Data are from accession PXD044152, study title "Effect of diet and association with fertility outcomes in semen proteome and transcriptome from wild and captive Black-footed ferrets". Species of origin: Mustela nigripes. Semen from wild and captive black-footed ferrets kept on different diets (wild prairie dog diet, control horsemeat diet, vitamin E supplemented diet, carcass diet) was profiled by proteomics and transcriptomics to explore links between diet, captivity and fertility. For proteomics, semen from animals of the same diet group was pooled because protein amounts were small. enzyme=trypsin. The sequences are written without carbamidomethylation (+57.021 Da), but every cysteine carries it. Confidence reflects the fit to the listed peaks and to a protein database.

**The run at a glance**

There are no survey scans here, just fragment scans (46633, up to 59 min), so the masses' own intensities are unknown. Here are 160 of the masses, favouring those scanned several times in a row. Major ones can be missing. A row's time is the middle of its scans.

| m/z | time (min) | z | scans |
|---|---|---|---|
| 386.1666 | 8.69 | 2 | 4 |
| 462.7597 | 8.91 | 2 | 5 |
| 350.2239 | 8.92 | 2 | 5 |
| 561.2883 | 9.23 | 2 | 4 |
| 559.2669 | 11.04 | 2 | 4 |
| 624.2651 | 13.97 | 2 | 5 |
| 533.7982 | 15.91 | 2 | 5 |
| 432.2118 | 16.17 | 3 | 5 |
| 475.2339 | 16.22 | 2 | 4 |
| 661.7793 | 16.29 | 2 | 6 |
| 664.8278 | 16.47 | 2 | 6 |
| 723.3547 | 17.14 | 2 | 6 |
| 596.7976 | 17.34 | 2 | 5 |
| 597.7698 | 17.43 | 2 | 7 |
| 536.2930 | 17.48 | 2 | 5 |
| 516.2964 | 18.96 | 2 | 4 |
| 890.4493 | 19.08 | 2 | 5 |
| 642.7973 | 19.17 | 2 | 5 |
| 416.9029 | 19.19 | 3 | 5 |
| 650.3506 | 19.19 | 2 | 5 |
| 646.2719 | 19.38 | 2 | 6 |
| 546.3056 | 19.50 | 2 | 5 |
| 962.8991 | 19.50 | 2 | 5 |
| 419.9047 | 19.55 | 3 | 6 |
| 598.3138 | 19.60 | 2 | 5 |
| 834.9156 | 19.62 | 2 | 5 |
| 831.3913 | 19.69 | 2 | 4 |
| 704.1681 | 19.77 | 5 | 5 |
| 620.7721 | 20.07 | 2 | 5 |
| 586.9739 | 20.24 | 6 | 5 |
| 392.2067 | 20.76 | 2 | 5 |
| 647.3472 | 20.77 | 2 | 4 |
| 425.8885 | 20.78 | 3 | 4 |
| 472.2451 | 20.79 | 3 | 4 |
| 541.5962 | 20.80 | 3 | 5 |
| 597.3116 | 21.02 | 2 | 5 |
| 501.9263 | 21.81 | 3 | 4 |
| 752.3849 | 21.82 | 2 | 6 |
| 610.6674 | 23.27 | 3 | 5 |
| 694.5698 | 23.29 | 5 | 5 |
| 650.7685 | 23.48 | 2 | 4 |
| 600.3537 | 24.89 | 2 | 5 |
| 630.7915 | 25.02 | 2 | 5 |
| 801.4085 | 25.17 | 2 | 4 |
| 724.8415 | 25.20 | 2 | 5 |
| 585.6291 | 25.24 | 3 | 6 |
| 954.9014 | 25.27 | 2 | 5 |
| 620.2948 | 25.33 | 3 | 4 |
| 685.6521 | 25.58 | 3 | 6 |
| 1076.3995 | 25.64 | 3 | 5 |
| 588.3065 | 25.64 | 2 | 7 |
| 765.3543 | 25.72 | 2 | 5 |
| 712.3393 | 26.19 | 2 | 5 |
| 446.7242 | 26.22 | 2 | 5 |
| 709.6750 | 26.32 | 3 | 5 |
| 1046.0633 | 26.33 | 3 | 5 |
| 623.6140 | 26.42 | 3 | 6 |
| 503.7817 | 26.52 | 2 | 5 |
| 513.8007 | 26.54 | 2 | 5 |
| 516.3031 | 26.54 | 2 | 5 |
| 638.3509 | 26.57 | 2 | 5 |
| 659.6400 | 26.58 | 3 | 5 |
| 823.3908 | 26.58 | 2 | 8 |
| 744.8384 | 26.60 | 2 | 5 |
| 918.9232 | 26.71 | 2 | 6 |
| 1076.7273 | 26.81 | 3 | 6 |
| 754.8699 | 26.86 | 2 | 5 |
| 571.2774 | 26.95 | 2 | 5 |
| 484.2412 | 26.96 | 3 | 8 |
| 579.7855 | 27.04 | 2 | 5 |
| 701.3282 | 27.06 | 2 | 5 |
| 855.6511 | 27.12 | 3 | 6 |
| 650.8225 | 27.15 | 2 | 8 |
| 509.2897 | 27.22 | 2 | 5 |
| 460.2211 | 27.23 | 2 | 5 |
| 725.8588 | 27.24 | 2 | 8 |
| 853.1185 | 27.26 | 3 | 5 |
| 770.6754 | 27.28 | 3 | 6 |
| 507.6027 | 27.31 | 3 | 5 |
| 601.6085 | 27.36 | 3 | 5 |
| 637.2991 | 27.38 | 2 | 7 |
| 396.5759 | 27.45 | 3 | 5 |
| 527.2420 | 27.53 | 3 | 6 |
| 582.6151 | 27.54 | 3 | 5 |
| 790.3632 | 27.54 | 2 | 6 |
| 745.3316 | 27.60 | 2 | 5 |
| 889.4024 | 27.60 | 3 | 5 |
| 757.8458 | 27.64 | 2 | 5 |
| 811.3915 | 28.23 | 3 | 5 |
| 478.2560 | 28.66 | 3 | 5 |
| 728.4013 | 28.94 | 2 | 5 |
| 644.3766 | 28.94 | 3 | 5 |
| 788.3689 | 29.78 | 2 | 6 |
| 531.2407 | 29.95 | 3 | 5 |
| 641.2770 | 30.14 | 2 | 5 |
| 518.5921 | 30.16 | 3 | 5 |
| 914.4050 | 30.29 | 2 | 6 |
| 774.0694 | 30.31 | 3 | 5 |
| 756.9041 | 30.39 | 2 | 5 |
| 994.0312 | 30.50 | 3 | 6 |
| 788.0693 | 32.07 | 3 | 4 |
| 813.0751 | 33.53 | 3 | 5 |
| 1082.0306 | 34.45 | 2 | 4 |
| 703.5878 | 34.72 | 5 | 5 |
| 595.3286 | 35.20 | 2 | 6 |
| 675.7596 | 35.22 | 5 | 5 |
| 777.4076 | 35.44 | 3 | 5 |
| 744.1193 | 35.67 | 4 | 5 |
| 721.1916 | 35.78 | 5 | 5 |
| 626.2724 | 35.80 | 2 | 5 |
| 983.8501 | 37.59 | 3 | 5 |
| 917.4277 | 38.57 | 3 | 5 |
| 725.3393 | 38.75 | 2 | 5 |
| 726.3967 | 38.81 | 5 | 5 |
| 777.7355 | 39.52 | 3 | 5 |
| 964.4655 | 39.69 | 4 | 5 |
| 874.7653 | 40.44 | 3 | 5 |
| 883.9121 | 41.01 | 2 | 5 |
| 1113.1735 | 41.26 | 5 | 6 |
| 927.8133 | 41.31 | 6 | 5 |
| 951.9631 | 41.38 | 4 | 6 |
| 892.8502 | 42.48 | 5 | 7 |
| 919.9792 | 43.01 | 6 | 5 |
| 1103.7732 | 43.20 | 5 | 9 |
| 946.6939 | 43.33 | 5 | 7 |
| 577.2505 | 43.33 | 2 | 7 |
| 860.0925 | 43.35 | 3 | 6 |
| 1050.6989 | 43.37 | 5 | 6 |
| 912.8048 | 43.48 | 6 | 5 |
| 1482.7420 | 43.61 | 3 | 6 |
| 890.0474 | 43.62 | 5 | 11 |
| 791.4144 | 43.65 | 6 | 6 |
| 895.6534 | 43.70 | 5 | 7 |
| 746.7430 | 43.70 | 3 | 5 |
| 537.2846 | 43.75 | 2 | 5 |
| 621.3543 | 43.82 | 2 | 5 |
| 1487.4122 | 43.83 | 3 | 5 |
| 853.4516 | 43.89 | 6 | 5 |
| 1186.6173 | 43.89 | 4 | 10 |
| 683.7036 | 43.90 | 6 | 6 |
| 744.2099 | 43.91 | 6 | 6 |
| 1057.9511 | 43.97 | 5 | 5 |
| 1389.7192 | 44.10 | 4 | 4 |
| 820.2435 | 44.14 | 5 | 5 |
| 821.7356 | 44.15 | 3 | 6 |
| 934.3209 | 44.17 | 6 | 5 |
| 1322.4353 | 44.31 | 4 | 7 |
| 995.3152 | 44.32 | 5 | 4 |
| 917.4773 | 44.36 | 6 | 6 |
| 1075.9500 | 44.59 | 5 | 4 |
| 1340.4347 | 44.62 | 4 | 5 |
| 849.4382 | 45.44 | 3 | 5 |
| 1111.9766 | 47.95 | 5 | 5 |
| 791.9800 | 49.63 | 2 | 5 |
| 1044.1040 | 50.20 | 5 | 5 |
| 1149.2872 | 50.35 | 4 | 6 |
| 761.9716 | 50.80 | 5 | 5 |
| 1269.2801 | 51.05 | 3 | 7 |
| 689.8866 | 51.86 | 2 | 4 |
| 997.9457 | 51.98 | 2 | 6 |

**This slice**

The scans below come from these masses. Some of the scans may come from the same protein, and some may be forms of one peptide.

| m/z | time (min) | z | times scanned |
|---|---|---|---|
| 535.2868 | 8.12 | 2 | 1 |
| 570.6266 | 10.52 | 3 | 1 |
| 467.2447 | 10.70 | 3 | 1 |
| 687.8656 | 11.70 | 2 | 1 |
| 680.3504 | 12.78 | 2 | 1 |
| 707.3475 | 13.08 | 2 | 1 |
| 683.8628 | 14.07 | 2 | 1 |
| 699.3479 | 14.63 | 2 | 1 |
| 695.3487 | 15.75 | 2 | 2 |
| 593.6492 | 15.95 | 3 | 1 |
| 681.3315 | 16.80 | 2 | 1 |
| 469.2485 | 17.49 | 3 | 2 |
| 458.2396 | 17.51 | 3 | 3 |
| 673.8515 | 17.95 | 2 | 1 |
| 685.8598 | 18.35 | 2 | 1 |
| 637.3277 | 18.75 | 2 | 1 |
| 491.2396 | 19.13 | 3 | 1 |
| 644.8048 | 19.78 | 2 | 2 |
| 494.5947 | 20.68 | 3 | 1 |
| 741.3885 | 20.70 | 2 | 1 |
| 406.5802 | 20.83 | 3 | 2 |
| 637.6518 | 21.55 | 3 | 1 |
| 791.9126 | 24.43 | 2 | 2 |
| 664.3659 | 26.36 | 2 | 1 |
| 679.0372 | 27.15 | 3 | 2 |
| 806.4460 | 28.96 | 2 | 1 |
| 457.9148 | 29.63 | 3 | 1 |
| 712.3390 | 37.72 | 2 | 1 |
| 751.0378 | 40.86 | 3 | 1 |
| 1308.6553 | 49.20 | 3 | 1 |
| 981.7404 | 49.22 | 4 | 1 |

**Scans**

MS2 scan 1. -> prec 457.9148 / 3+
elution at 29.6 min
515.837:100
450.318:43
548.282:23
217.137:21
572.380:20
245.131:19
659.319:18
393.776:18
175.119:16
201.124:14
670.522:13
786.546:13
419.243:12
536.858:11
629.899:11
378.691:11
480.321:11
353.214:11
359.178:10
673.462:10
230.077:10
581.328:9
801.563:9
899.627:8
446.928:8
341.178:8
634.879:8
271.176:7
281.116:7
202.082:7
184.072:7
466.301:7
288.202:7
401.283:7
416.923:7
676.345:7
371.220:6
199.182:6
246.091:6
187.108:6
ID: EKLLDPQEMLR
Certainty: 0.98
Peak labels:
- 548.282: y4
- 659.319: y5-NH3
- 175.119: y1
- 419.243: y3
- 378.691: y6-NH3++
- 353.214: b3-H2O
- 581.328: b5-H2O
- 271.176: y2-NH3
- 466.301: b4-H2O
- 288.202: y2
- 676.345: y5

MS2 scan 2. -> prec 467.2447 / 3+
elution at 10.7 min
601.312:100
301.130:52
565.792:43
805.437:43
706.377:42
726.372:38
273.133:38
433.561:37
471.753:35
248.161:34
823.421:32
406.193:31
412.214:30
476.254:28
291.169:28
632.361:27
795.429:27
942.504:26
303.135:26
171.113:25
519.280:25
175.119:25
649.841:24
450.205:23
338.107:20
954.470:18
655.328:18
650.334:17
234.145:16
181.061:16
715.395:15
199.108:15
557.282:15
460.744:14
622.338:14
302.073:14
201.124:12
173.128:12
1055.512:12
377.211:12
ID: TPAQMRPAAPMTK
Certainty: 0.90
Peak labels:
- 601.312: y11++
- 565.792: y10++
- 433.561: y12+++
- 248.161: y2
- 476.254: y4
- 171.113: a2
- 649.841: y12++
- 199.108: b2
- 557.282: y10-NH3++

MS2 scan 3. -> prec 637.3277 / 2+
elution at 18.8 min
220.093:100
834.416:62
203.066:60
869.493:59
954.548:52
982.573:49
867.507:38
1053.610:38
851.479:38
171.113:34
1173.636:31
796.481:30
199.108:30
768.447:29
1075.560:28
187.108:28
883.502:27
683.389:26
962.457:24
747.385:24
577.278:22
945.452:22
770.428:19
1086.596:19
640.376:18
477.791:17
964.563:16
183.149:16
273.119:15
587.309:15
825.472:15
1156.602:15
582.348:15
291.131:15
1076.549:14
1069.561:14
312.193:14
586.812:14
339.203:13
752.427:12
ID: TPLQSGLGGMANK
Certainty: 0.90
Peak labels:
- 834.416: y9
- 171.113: a2
- 199.108: b2
- 1075.560: y11
- 747.385: y8
- 577.278: y6
- 945.452: y10-NH3
- 273.119: int. QSG
- 587.309: y12++ 13C
- 312.193: b3
- 586.812: y12++
- 339.203: int. PLQ

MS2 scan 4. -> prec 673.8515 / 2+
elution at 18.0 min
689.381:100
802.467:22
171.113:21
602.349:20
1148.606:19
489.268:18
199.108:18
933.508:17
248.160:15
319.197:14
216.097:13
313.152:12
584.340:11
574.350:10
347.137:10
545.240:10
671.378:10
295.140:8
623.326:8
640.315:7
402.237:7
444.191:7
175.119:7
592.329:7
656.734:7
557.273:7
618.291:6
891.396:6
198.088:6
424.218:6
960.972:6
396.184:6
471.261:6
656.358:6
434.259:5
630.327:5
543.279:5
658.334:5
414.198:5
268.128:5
ID: TPSQMLPGTSVTK
Certainty: 0.99
Peak labels:
- 689.381: y7
- 802.467: y8
- 171.113: a2
- 1148.606: y11
- 199.108: b2
- 933.508: y9
- 248.160: y2
- 216.097: int. SQ
- 313.152: int. PSQ
- 347.137: int. SQM
- 545.240: b5
- 671.378: y7-H2O
- 295.140: int. PSQ-H2O
- 623.326: y12++
- 640.315: b6-H2O
- 444.191: int. PSQM
- 592.329: y6
- 557.273: int. PSQML
- 198.088: int. SQ-H2O
- 396.184: b4-H2O
- 434.259: y4
- 543.279: int. PGTSVT
- 414.198: b4
- 268.128: b3-H2O

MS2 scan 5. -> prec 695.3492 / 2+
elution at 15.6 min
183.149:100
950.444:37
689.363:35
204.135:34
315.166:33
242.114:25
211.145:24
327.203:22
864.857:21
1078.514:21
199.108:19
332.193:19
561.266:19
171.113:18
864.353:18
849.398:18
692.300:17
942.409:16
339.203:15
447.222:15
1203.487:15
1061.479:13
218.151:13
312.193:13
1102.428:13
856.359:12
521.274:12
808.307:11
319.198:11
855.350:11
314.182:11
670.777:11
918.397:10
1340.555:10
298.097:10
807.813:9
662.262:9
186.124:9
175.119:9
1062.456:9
ID: TPLQTCPATAMAK
Certainty: 0.99
Peak labels:
- 950.444: y9
- 689.363: y7
- 1078.514: y10
- 199.108: b2
- 171.113: a2
- 849.398: y8
- 339.203: int. PLQ
- 1061.479: y10-NH3
- 218.151: y2
- 312.193: b3
- 521.274: y5

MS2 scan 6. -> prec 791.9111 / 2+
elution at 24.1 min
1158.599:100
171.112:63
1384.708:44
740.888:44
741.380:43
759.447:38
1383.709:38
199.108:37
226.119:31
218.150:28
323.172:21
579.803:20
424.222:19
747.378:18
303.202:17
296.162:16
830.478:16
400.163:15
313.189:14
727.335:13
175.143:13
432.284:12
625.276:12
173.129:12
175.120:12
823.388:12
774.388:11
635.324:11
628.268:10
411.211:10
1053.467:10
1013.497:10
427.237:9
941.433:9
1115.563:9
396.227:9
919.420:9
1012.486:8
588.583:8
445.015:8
ID: TPPQPCAAPMVTIAK selected as M+1
Certainty: 0.99
Peak labels:
- 1158.599: y11
- 171.112: a2
- 1384.708: y13 13C
- 740.888: y14++
- 759.447: y7
- 1383.709: y13
- 199.108: b2
- 226.119: int. PQ
- 218.150: y2
- 323.172: int. PPQ
- 579.803: y11++
- 424.222: b4
- 296.162: b3
- 830.478: y8
- 400.163: int. PCAA
- 432.284: y4
- 625.276: int. PQPCAA
- 823.388: b8
- 635.324: y12-NH3++
- 396.227: a4

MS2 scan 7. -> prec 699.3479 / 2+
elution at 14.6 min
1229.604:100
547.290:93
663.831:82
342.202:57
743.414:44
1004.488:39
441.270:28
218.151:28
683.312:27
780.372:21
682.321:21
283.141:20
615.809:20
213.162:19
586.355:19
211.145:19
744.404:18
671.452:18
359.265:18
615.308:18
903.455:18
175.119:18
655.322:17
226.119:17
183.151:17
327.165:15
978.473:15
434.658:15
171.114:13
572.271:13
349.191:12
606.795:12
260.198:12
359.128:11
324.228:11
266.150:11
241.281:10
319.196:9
ID: APPQTCPVPTMAK
Certainty: 0.99
Peak labels:
- 1229.604: y11
- 547.290: y5
- 663.831: y12++
- 743.414: y7
- 1004.488: y9
- 218.151: y2
- 615.809: y11++ 13C
- 615.308: y11++
- 903.455: y8
- 655.322: y12-NH3++
- 226.119: int. PQ
- 327.165: int. PQT
- 349.191: y3
- 606.795: y11-NH3++
- 266.150: b3

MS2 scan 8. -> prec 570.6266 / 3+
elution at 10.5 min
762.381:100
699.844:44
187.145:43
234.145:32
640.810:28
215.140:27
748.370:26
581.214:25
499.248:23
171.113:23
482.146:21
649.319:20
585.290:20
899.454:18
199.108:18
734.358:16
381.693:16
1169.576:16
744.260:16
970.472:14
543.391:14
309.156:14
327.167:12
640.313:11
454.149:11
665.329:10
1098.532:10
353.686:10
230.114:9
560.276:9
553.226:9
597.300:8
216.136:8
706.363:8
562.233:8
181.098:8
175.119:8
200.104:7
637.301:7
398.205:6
ID: LTPTQAQAHPGTCLSK
Certainty: 0.99
Peak labels:
- 762.381: y7
- 699.844: y13++
- 187.145: a2
- 234.145: y2
- 640.810: y12-NH3++
- 215.140: b2
- 748.370: y14++
- 499.248: y14+++
- 171.113: int. TP-CO
- 649.319: y12++
- 585.290: y11++
- 199.108: int. TP
- 381.693: y7++
- 1169.576: y11
- 970.472: y9
- 309.156: int. PTQ-H2O
- 327.167: int. PTQ
- 640.313: y12-H2O++
- 665.329: y6
- 1098.532: y10
- 230.114: int. TQ
- 597.300: int. PTQAQA
- 216.136: y2-H2O
- 181.098: int. TP-H2O
- 200.104: int. QA
- 398.205: int. PTQA

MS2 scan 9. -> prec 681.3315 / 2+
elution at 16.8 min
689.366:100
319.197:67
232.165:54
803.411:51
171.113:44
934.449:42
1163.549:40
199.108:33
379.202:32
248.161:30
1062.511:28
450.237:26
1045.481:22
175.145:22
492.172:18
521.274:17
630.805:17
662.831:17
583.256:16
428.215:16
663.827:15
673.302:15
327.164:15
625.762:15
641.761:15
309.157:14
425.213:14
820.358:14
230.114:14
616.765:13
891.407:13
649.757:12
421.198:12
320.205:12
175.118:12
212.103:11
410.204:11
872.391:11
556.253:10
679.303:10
ID: TPTQMNPAAAMTK
Certainty: 0.99
Peak labels:
- 689.366: y7
- 803.411: y8
- 171.113: a2
- 934.449: y9
- 1163.549: y11
- 199.108: b2
- 379.202: y3
- 248.161: y2
- 1062.511: y10
- 450.237: y4
- 1045.481: y10-NH3
- 521.274: y5
- 630.805: y12++
- 428.215: b4
- 673.302: b6
- 327.164: int. PTQ
- 309.157: int. PTQ-H2O
- 230.114: int. TQ
- 212.103: int. NP
- 410.204: b4-H2O

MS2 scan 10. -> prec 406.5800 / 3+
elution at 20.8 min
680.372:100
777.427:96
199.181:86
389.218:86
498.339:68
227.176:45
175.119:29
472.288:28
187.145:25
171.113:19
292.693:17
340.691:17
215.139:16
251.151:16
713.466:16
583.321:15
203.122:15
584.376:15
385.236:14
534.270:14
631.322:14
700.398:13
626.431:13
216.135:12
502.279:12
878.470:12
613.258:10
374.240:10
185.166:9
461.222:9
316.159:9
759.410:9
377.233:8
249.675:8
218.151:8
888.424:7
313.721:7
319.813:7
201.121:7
ID: ILLTPPGHLEK
Certainty: 0.99
Peak labels:
- 680.372: y6
- 777.427: y7
- 199.181: a2
- 389.218: y7++
- 227.176: b2
- 187.145: int. LT-CO
- 340.691: y6++
- 215.139: int. LT
- 251.151: int. HL
- 583.321: y5
- 534.270: int. PGHLE
- 631.322: int. PPGHLE
- 502.279: int. PPGHL
- 878.470: y8
- 759.410: y7-H2O

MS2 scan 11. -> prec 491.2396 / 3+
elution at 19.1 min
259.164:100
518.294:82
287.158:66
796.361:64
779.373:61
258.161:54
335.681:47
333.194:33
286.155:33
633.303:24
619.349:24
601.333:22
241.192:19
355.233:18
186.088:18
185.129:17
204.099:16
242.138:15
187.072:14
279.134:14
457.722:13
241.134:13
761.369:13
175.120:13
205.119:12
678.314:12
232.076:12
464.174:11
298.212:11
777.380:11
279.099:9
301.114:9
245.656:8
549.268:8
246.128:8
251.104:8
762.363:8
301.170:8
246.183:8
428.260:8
ID: NACLVHVEGDMVK
Certainty: 0.90
Peak labels:
- 186.088: b2
- 457.722: y8++
- 678.314: y6
- 777.380: y7
- 549.268: y5
- 246.183: y2

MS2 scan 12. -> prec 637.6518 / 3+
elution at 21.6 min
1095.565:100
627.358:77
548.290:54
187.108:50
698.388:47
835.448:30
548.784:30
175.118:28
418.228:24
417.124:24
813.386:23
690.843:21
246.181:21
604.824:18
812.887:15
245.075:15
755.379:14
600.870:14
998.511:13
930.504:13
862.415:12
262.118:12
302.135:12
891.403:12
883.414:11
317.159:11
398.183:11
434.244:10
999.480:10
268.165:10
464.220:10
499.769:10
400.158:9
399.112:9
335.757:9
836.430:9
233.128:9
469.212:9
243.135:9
ID: VSVDEGDIPYHAPQQVR selected as M+1
Certainty: 0.99
Peak labels:
- 1095.565: y9
- 627.358: y5
- 548.290: y9++
- 187.108: b2
- 698.388: y6
- 835.448: y7
- 175.118: y1
- 418.228: y7++
- 417.124: int. DEGD
- 813.386: y14++ 13C
- 690.843: y12++
- 604.824: y10++
- 812.887: y14++
- 245.075: int. DE
- 755.379: y13++
- 998.511: y8
- 862.415: y15++
- 302.135: int. SVD
- 398.183: int. PYH
- 268.165: b3-H2O
- 499.769: y8++

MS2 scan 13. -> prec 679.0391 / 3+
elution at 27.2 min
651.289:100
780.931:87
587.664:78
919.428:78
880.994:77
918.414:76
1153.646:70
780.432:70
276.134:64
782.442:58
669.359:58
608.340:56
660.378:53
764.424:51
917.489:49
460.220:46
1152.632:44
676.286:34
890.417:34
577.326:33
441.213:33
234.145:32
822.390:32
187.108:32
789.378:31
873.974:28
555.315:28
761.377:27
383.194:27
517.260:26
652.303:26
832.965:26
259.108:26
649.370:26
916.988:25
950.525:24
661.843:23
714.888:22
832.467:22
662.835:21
ID: FQPPGEVKPPVAQPVMVSK
Certainty: 0.60
Peak labels:
- 276.134: b2
- 660.378: y6
- 1152.632: y11
- 234.145: y2
- 259.108: b2-NH3

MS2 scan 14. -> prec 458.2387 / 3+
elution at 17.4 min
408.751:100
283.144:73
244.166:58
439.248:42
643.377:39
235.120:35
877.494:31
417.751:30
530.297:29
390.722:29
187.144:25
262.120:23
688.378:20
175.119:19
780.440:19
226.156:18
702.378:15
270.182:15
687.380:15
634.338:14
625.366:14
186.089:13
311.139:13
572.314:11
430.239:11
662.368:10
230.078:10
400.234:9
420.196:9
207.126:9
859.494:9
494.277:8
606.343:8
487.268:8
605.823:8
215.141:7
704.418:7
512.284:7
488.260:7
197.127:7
ID: YFNAPHLGAGTPK
Certainty: 0.99
Peak labels:
- 283.144: a2
- 244.166: y2
- 439.248: y9++
- 643.377: y7
- 235.120: int. PH
- 877.494: y9
- 530.297: y6
- 390.722: y8++
- 262.120: int. FN
- 780.440: y8
- 226.156: y2-H2O
- 625.366: y7-H2O
- 186.089: int. NA
- 311.139: b2
- 430.239: y9-H2O++
- 207.126: int. PH-CO
- 512.284: y6-H2O

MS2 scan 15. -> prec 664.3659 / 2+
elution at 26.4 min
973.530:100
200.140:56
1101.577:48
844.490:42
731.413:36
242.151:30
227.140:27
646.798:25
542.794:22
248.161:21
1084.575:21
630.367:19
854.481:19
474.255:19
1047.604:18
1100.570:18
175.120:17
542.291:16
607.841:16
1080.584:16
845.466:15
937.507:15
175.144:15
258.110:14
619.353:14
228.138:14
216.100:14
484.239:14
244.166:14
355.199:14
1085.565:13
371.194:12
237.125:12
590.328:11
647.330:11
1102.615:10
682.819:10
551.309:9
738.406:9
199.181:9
ID: [Acetyl]-ALQELTRPETK
Certainty: 0.99
Peak labels:
- 973.530: y8
- 1101.577: y9
- 844.490: y7
- 731.413: y6
- 242.151: int. LQ
- 227.140: b2
- 542.794: y9-NH3++
- 248.161: y2
- 1084.575: y9-NH3
- 630.367: y5
- 854.481: b7
- 474.255: y4
- 542.291: y9-H2O++
- 607.841: y10++
- 1080.584: b9
- 258.110: int. QE
- 484.239: b4
- 355.199: b3
- 371.194: int. LQE
- 551.309: y9++

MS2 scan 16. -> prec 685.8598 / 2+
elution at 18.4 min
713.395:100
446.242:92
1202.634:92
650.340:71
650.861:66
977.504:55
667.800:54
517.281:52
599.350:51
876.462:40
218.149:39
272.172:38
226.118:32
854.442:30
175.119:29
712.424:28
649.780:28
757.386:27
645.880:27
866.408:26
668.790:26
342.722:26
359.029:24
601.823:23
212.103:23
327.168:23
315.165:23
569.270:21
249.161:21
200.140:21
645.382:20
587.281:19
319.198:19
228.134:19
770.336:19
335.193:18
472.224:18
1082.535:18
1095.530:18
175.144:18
ID: APPQTYPVAPMAK
Certainty: 0.99
Peak labels:
- 713.395: y7
- 446.242: y4
- 1202.634: y11
- 650.340: y12++
- 977.504: y9
- 517.281: y5
- 876.462: y8
- 218.149: y2
- 226.118: int. PQ
- 854.442: b8
- 601.823: y11++
- 200.140: y2-H2O
- 587.281: int. PPQTY

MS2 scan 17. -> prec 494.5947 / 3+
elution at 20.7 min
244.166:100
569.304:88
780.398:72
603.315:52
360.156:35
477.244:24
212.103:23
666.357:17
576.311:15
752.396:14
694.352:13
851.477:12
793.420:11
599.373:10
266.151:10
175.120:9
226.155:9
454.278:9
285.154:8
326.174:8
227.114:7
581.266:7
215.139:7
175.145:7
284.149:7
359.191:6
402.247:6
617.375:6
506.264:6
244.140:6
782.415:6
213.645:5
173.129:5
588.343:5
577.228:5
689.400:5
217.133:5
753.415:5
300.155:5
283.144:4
ID: SRPIDPNVPFDPK
Certainty: 0.99
Peak labels:
- 244.166: y2
- 569.304: b5
- 780.398: b7
- 603.315: y5
- 360.156: int. PFD
- 212.103: int. PN
- 666.357: b6
- 226.155: y2-H2O
- 454.278: b4
- 285.154: b5++
- 326.174: int. PID
- 227.114: b2-NH3
- 359.191: y3
- 506.264: y4
- 244.140: b2

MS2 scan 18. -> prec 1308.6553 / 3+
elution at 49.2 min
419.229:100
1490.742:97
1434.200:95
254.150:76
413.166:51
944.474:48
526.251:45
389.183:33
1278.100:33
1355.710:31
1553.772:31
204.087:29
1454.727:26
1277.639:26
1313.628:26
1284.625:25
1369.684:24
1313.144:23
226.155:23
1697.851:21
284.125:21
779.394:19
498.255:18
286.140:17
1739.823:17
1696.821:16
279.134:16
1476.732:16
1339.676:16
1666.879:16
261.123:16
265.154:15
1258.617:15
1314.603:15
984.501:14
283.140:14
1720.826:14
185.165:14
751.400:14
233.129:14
ID: DVAVSELQAAYHAVVLSYGAEDHQALEIPGEELPGVF
Certainty: 0.90
Peak labels:
- 419.229: y4
- 1490.742: b28++
- 1434.200: b27++
- 254.150: int. PGV
- 413.166: int. PGEE
- 944.474: y9
- 526.251: int. PGEEL
- 1454.727: b14
- 1284.625: b12
- 1369.684: b26++
- 1313.144: b25++
- 284.125: int. PGE
- 286.140: b3
- 1696.821: b32++
- 1666.879: b16
- 265.154: y2
- 984.501: b10

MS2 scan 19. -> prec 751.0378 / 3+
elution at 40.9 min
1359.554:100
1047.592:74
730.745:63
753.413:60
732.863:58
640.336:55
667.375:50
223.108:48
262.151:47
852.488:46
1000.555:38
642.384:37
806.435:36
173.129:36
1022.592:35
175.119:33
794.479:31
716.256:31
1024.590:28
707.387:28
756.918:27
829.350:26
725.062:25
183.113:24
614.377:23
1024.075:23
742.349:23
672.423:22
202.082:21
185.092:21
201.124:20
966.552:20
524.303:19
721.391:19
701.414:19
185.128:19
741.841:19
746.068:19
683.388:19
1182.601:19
ID: AAPTGDTEDLPCGLVLSSVGYK selected as M+1
Certainty: 0.60
Peak labels:
- 753.413: y7
- 640.336: y6
- 852.488: y8
- 1022.592: y10
- 1182.601: y11

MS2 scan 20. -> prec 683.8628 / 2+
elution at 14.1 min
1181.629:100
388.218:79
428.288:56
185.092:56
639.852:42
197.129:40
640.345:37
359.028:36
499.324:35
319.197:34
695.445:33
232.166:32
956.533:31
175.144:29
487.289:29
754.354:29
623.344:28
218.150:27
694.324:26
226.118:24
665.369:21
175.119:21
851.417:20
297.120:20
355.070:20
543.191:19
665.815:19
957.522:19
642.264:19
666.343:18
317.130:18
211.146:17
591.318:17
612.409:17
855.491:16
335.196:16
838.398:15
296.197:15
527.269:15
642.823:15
ID: SPPQTCPVAPIAK selected as M+1
Certainty: 0.99
Peak labels:
- 1181.629: y11
- 428.288: y4
- 185.092: b2
- 639.852: y12++
- 499.324: y5
- 695.445: y7
- 956.533: y9
- 218.150: y2
- 591.318: y11++
- 855.491: y8

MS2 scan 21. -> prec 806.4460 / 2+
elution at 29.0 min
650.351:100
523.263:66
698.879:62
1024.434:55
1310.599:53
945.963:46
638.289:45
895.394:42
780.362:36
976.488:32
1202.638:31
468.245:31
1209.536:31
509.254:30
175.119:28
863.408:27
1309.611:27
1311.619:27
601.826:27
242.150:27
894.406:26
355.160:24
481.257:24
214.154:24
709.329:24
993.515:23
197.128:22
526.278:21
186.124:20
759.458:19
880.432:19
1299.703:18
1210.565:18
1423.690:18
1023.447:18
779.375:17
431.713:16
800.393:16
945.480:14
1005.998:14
ID: TLPPPCSVPTVTITK selected as M+1
Certainty: 0.85
Peak labels:
- 650.351: y12++
- 698.879: y13++
- 1202.638: y11
- 601.826: y11++
- 197.128: b2-H2O
- 759.458: y7
- 1299.703: y12

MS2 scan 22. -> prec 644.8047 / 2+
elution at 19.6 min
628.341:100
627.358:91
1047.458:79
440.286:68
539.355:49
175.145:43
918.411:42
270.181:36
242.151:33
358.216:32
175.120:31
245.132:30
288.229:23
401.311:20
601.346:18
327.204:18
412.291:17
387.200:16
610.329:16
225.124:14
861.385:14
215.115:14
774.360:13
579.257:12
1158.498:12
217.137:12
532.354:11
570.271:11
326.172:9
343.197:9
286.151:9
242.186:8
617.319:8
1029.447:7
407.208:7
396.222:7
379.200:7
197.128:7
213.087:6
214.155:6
ID: LQEGSGFYMTR
Certainty: 0.99
Peak labels:
- 1047.458: y9
- 918.411: y8
- 242.151: b2
- 175.120: y1
- 225.124: b2-NH3
- 861.385: y7
- 774.360: y6
- 579.257: y10-H2O++
- 1158.498: y10-NH3
- 570.271: y4
- 343.197: a3
- 1029.447: y9-H2O
- 407.208: y3
- 214.155: a2

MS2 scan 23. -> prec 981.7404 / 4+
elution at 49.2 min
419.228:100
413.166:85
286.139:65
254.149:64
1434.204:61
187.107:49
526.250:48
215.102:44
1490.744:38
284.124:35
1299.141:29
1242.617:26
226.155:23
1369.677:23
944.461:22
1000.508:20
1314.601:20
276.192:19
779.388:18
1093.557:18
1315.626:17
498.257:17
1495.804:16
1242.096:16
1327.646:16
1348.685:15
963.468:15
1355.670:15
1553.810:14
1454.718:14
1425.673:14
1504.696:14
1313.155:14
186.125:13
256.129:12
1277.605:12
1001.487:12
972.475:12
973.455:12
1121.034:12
Same neutral mass as scan 18, in a different charge state and at about the same time. Recurring here: that scan's b3, b14, b25++, b26++, b27++, b28++, y4 and y9.
ID: DVAVSELQAAYHAVVLSYGAEDHQALEIPGEELPGVF
Certainty: 0.90
Peak labels:
- 419.228: y4
- 413.166: int. PGEE
- 286.139: b3
- 254.149: int. PGV
- 1434.204: b27++
- 187.107: a2
- 526.250: int. PGEEL
- 215.102: b2
- 1490.744: b28++
- 284.124: int. PGE
- 1369.677: b26++
- 944.461: y9
- 1355.670: b13
- 1553.810: b15
- 1454.718: b14
- 1425.673: b27-NH3++
- 1313.155: b25++
- 1277.605: b24++
- 1121.034: y21-NH3++

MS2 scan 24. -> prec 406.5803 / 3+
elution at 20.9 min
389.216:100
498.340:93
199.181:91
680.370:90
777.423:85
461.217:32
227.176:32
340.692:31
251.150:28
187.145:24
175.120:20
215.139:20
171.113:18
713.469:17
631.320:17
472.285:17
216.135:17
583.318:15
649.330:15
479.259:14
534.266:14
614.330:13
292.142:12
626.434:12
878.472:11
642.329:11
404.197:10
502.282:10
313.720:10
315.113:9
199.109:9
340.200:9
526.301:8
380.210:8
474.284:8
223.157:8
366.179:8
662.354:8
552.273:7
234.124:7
The same precursor as scan 10 and at about the same time. Recurring here: scan 10's b2, y5, y6, y6++, y7, y7++ and y8.
ID: ILLTPPGHLEK
Certainty: 0.99
Peak labels:
- 389.216: y7++
- 199.181: a2
- 680.370: y6
- 777.423: y7
- 227.176: b2
- 340.692: y6++
- 187.145: int. LT-CO
- 215.139: int. LT
- 171.113: int. TP-CO
- 631.320: int. PPGHLE
- 583.318: y5
- 534.266: int. PGHLE
- 292.142: int. PGH
- 878.472: y8
- 199.109: int. TP
- 526.301: y4
- 380.210: y7-H2O++
- 662.354: y6-H2O
Apparently also in the isolation window: LHLDYIGPCK (3+), giving b2 251.150, y3 404.197, y4 461.217, b4 479.259, b5 642.329

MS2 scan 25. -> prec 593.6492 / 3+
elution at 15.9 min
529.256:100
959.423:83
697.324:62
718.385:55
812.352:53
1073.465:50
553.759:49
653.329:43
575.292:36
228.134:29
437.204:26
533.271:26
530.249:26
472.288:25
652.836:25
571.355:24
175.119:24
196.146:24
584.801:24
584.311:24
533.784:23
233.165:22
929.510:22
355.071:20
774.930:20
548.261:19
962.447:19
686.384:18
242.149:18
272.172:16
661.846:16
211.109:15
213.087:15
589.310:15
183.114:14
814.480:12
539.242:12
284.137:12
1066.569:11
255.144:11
ID: ETLLQQHDKDVTVPR
Certainty: 0.99
Peak labels:
- 718.385: y12++
- 653.329: y11-NH3++
- 228.134: y4-NH3++
- 472.288: y4
- 652.836: y11-H2O++
- 571.355: y5
- 175.119: y1
- 533.784: y9++
- 929.510: y8
- 774.930: y13++
- 686.384: y6
- 272.172: y2
- 661.846: y11++
- 213.087: b2-H2O
- 814.480: y7
- 1066.569: y9
- 255.144: y2-NH3
Apparently also in the isolation window: INFDSNSAYR (2+), giving y6 697.324, y7 812.352, y8 959.423, y9 1073.465

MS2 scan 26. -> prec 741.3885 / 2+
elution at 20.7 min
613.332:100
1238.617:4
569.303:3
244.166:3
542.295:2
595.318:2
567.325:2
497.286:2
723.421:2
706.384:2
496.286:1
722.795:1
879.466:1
ID: SRPIDPNVPFDPK
Certainty: 0.90
Peak labels:
- 1238.617: b11
- 569.303: b5
- 244.166: y2
- 879.466: b8

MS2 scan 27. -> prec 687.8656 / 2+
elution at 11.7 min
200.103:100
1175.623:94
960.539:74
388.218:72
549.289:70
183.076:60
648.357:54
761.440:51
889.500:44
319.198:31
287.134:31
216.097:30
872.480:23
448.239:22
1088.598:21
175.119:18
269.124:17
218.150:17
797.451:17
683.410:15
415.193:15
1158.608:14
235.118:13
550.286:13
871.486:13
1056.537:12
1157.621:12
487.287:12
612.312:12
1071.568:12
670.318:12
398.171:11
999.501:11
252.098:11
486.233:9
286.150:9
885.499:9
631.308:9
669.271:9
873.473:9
ID: AQSQAQLVTETAK
Certainty: 0.99
Peak labels:
- 200.103: b2
- 1175.623: y11
- 960.539: y9
- 549.289: y5
- 183.076: b2-NH3
- 648.357: y6
- 761.440: y7
- 889.500: y8
- 319.198: y3
- 287.134: b3
- 216.097: int. QS
- 872.480: y8-NH3
- 448.239: y4
- 1088.598: y10
- 269.124: b3-H2O
- 218.150: y2
- 415.193: b4
- 1158.608: y11-NH3
- 871.486: y8-H2O
- 1056.537: b10
- 1157.621: y11-H2O
- 1071.568: y10-NH3
- 398.171: b4-NH3
- 486.233: b5

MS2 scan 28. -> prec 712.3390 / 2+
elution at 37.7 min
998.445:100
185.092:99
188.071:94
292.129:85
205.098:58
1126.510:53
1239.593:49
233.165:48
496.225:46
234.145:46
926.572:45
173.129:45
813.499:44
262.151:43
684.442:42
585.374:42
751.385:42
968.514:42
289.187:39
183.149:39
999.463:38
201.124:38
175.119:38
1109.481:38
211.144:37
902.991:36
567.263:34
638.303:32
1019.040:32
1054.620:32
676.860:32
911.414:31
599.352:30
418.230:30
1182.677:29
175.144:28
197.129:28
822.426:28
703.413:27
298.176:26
ID: SPLQSCLAAMMSK
Certainty: 0.99
Peak labels:
- 998.445: y9
- 185.092: b2
- 1126.510: y10
- 1239.593: y11
- 496.225: y4
- 234.145: y2
- 751.385: y7
- 1109.481: y10-NH3
- 567.263: y5
- 638.303: y6
- 911.414: y8
- 298.176: b3

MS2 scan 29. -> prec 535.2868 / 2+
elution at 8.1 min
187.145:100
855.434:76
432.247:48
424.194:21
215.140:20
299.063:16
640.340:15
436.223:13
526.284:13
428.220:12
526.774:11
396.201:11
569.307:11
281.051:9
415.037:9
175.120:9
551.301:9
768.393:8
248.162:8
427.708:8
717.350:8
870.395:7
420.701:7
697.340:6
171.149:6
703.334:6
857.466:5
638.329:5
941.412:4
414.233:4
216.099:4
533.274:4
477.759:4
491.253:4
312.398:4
ID: TLSQAHPSTK
Certainty: 0.99
Peak labels:
- 187.145: a2
- 855.434: y8
- 432.247: y4
- 424.194: int. SQAH
- 215.140: b2
- 640.340: y6
- 526.284: parent-H2O++
- 428.220: y8++
- 526.774: parent-NH3++
- 569.307: y5
- 551.301: y5-H2O
- 768.393: y7
- 248.162: y2
- 638.329: b6
- 414.233: y4-H2O
- 216.099: int. SQ

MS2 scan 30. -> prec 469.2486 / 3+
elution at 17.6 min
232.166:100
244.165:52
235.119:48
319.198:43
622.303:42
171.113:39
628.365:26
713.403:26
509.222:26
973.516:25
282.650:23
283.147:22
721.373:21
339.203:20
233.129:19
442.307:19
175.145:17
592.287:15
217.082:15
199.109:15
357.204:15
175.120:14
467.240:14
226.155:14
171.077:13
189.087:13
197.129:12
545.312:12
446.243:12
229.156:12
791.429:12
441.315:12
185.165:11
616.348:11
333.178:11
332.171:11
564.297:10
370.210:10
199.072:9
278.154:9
ID: TPPHPYPAVAMPK
Certainty: 0.99
Peak labels:
- 244.165: y2
- 171.113: a2
- 713.403: y7
- 973.516: y9
- 339.203: int. PAVA
- 592.287: int. PPHPY
- 199.109: b2
- 357.204: y7++
- 226.155: y2-H2O
- 545.312: y5
- 446.243: y4
- 616.348: y6
- 332.171: int. PPH

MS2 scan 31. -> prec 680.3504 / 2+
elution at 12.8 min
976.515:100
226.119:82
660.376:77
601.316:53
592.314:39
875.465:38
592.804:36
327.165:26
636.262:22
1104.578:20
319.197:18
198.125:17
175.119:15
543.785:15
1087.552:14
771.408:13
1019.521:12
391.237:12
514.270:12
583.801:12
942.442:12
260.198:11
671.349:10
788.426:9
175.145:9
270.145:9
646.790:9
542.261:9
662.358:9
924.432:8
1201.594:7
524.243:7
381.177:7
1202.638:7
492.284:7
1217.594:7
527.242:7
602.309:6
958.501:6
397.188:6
ID: ASPQTSQPATMIK
Certainty: 0.99
Peak labels:
- 976.515: y9
- 226.119: int. PQ
- 660.376: y6
- 601.316: y11++
- 592.314: y11-H2O++
- 875.465: y8
- 592.804: y11-NH3++
- 327.165: int. PQT
- 1104.578: y10
- 198.125: int. PQ-CO
- 543.785: y10-H2O++
- 1087.552: y10-NH3
- 771.408: y7-NH3
- 391.237: y3
- 514.270: int. PATMI
- 260.198: y2
- 671.349: parent-H2O++
- 788.426: y7
- 270.145: int. PAT
- 492.284: y4
- 958.501: y9-H2O

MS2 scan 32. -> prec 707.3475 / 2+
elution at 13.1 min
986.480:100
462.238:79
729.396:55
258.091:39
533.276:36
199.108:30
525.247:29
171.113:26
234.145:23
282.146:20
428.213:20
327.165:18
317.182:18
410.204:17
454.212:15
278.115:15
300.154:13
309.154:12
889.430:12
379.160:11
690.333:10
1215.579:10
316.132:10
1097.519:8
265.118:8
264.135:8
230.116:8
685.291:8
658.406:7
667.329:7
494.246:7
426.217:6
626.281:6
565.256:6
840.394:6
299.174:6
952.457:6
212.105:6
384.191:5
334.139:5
ID: TPTQPCPVAPMSK
Certainty: 0.99
Peak labels:
- 986.480: y9
- 462.238: y4
- 729.396: y7
- 258.091: int. PC
- 533.276: y5
- 199.108: b2
- 525.247: int. PCPVA
- 171.113: a2
- 234.145: y2
- 282.146: b3-H2O
- 428.213: b4
- 327.165: int. PTQ
- 410.204: b4-H2O
- 454.212: int. PCPV
- 300.154: b3
- 309.154: int. PTQ-H2O
- 889.430: y8
- 1215.579: y11
- 316.132: int. PMS
- 1097.519: y10-NH3
- 230.116: int. TQ
- 685.291: b6
- 952.457: b9
- 212.105: int. TQ-H2O

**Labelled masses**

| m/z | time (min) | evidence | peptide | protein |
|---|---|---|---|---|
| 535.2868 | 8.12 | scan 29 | TLSQAHPSTK | IQCN |
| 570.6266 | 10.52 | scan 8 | LTPTQAQAHPGTCLSK | IQCN |
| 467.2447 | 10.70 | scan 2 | TPAQMRPAAPMTK | IQCN |
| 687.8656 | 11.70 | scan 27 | AQSQAQLVTETAK | IQCN |
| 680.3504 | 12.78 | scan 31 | ASPQTSQPATMIK | IQCN |
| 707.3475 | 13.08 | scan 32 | TPTQPCPVAPMSK | IQCN |
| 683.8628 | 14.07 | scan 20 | SPPQTCPVAPIAK selected as M+1 | IQCN |
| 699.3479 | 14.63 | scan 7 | APPQTCPVPTMAK | IQCN |
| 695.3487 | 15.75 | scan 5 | TPLQTCPATAMAK | IQCN |
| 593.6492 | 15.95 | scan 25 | ETLLQQHDKDVTVPR | IQCN |
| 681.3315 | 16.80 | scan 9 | TPTQMNPAAAMTK | IQCN |
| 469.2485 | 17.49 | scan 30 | TPPHPYPAVAMPK | IQCN |
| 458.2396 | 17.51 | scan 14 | YFNAPHLGAGTPK | IQCN |
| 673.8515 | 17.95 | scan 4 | TPSQMLPGTSVTK | IQCN |
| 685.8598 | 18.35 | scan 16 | APPQTYPVAPMAK | IQCN |
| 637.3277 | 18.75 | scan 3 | TPLQSGLGGMANK | IQCN |
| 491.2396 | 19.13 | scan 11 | NACLVHVEGDMVK | IQCN |
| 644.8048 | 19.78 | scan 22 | LQEGSGFYMTR | ALDOA |
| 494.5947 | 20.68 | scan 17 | SRPIDPNVPFDPK | FDXR |
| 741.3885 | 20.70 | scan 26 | SRPIDPNVPFDPK | FDXR |
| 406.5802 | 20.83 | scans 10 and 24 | ILLTPPGHLEK | FDXR |
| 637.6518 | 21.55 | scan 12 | VSVDEGDIPYHAPQQVR selected as M+1 | IQCN |
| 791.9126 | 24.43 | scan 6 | TPPQPCAAPMVTIAK selected as M+1 | IQCN |
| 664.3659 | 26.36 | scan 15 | [Acetyl]-ALQELTRPETK | IQCN |
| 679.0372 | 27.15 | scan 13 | FQPPGEVKPPVAQPVMVSK (uncertain) | IQCN, if the peptide is right |
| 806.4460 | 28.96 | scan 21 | TLPPPCSVPTVTITK selected as M+1 | IQCN |
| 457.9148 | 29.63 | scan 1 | EKLLDPQEMLR | FDXR |
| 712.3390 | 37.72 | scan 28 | SPLQSCLAAMMSK | IQCN |
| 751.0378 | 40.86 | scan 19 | AAPTGDTEDLPCGLVLSSVGYK selected as M+1 (uncertain) | FDXR, if the peptide is right |
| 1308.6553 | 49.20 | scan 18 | DVAVSELQAAYHAVVLSYGAEDHQALEIPGEELPGVF | FDXR |
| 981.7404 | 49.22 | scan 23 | DVAVSELQAAYHAVVLSYGAEDHQALEIPGEELPGVF | FDXR |

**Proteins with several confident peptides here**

- Scans 1, 10, 17, 18, 23, 24 and 26: 4 peptides of NADPH:adrenodoxin oxidoreductase, mitochondrial (FDXR, A0A8U0MNH4, Mustela putorius). These scans cover residues 148-184, 226-236, 396-408 and 509-519 of its 523 residues. Scan 19 may belong here too.
- Scans 2, 3, 4, 5, 6, 7, 8, 9, 11, 12, 14, 15, 16, 20, 21, 25, 27, 28, 29, 30, 31 and 32: 22 peptides of IQ domain-containing protein N (IQCN, A0A8U0S9D6, Mustela putorius). These scans cover residues 2-12, 58-72, 151-167, 260-272, 343-357, 371-489, 542-593, 685-697, 838-863 and 916-928 of its 4171 residues. Scan 13 may belong here too.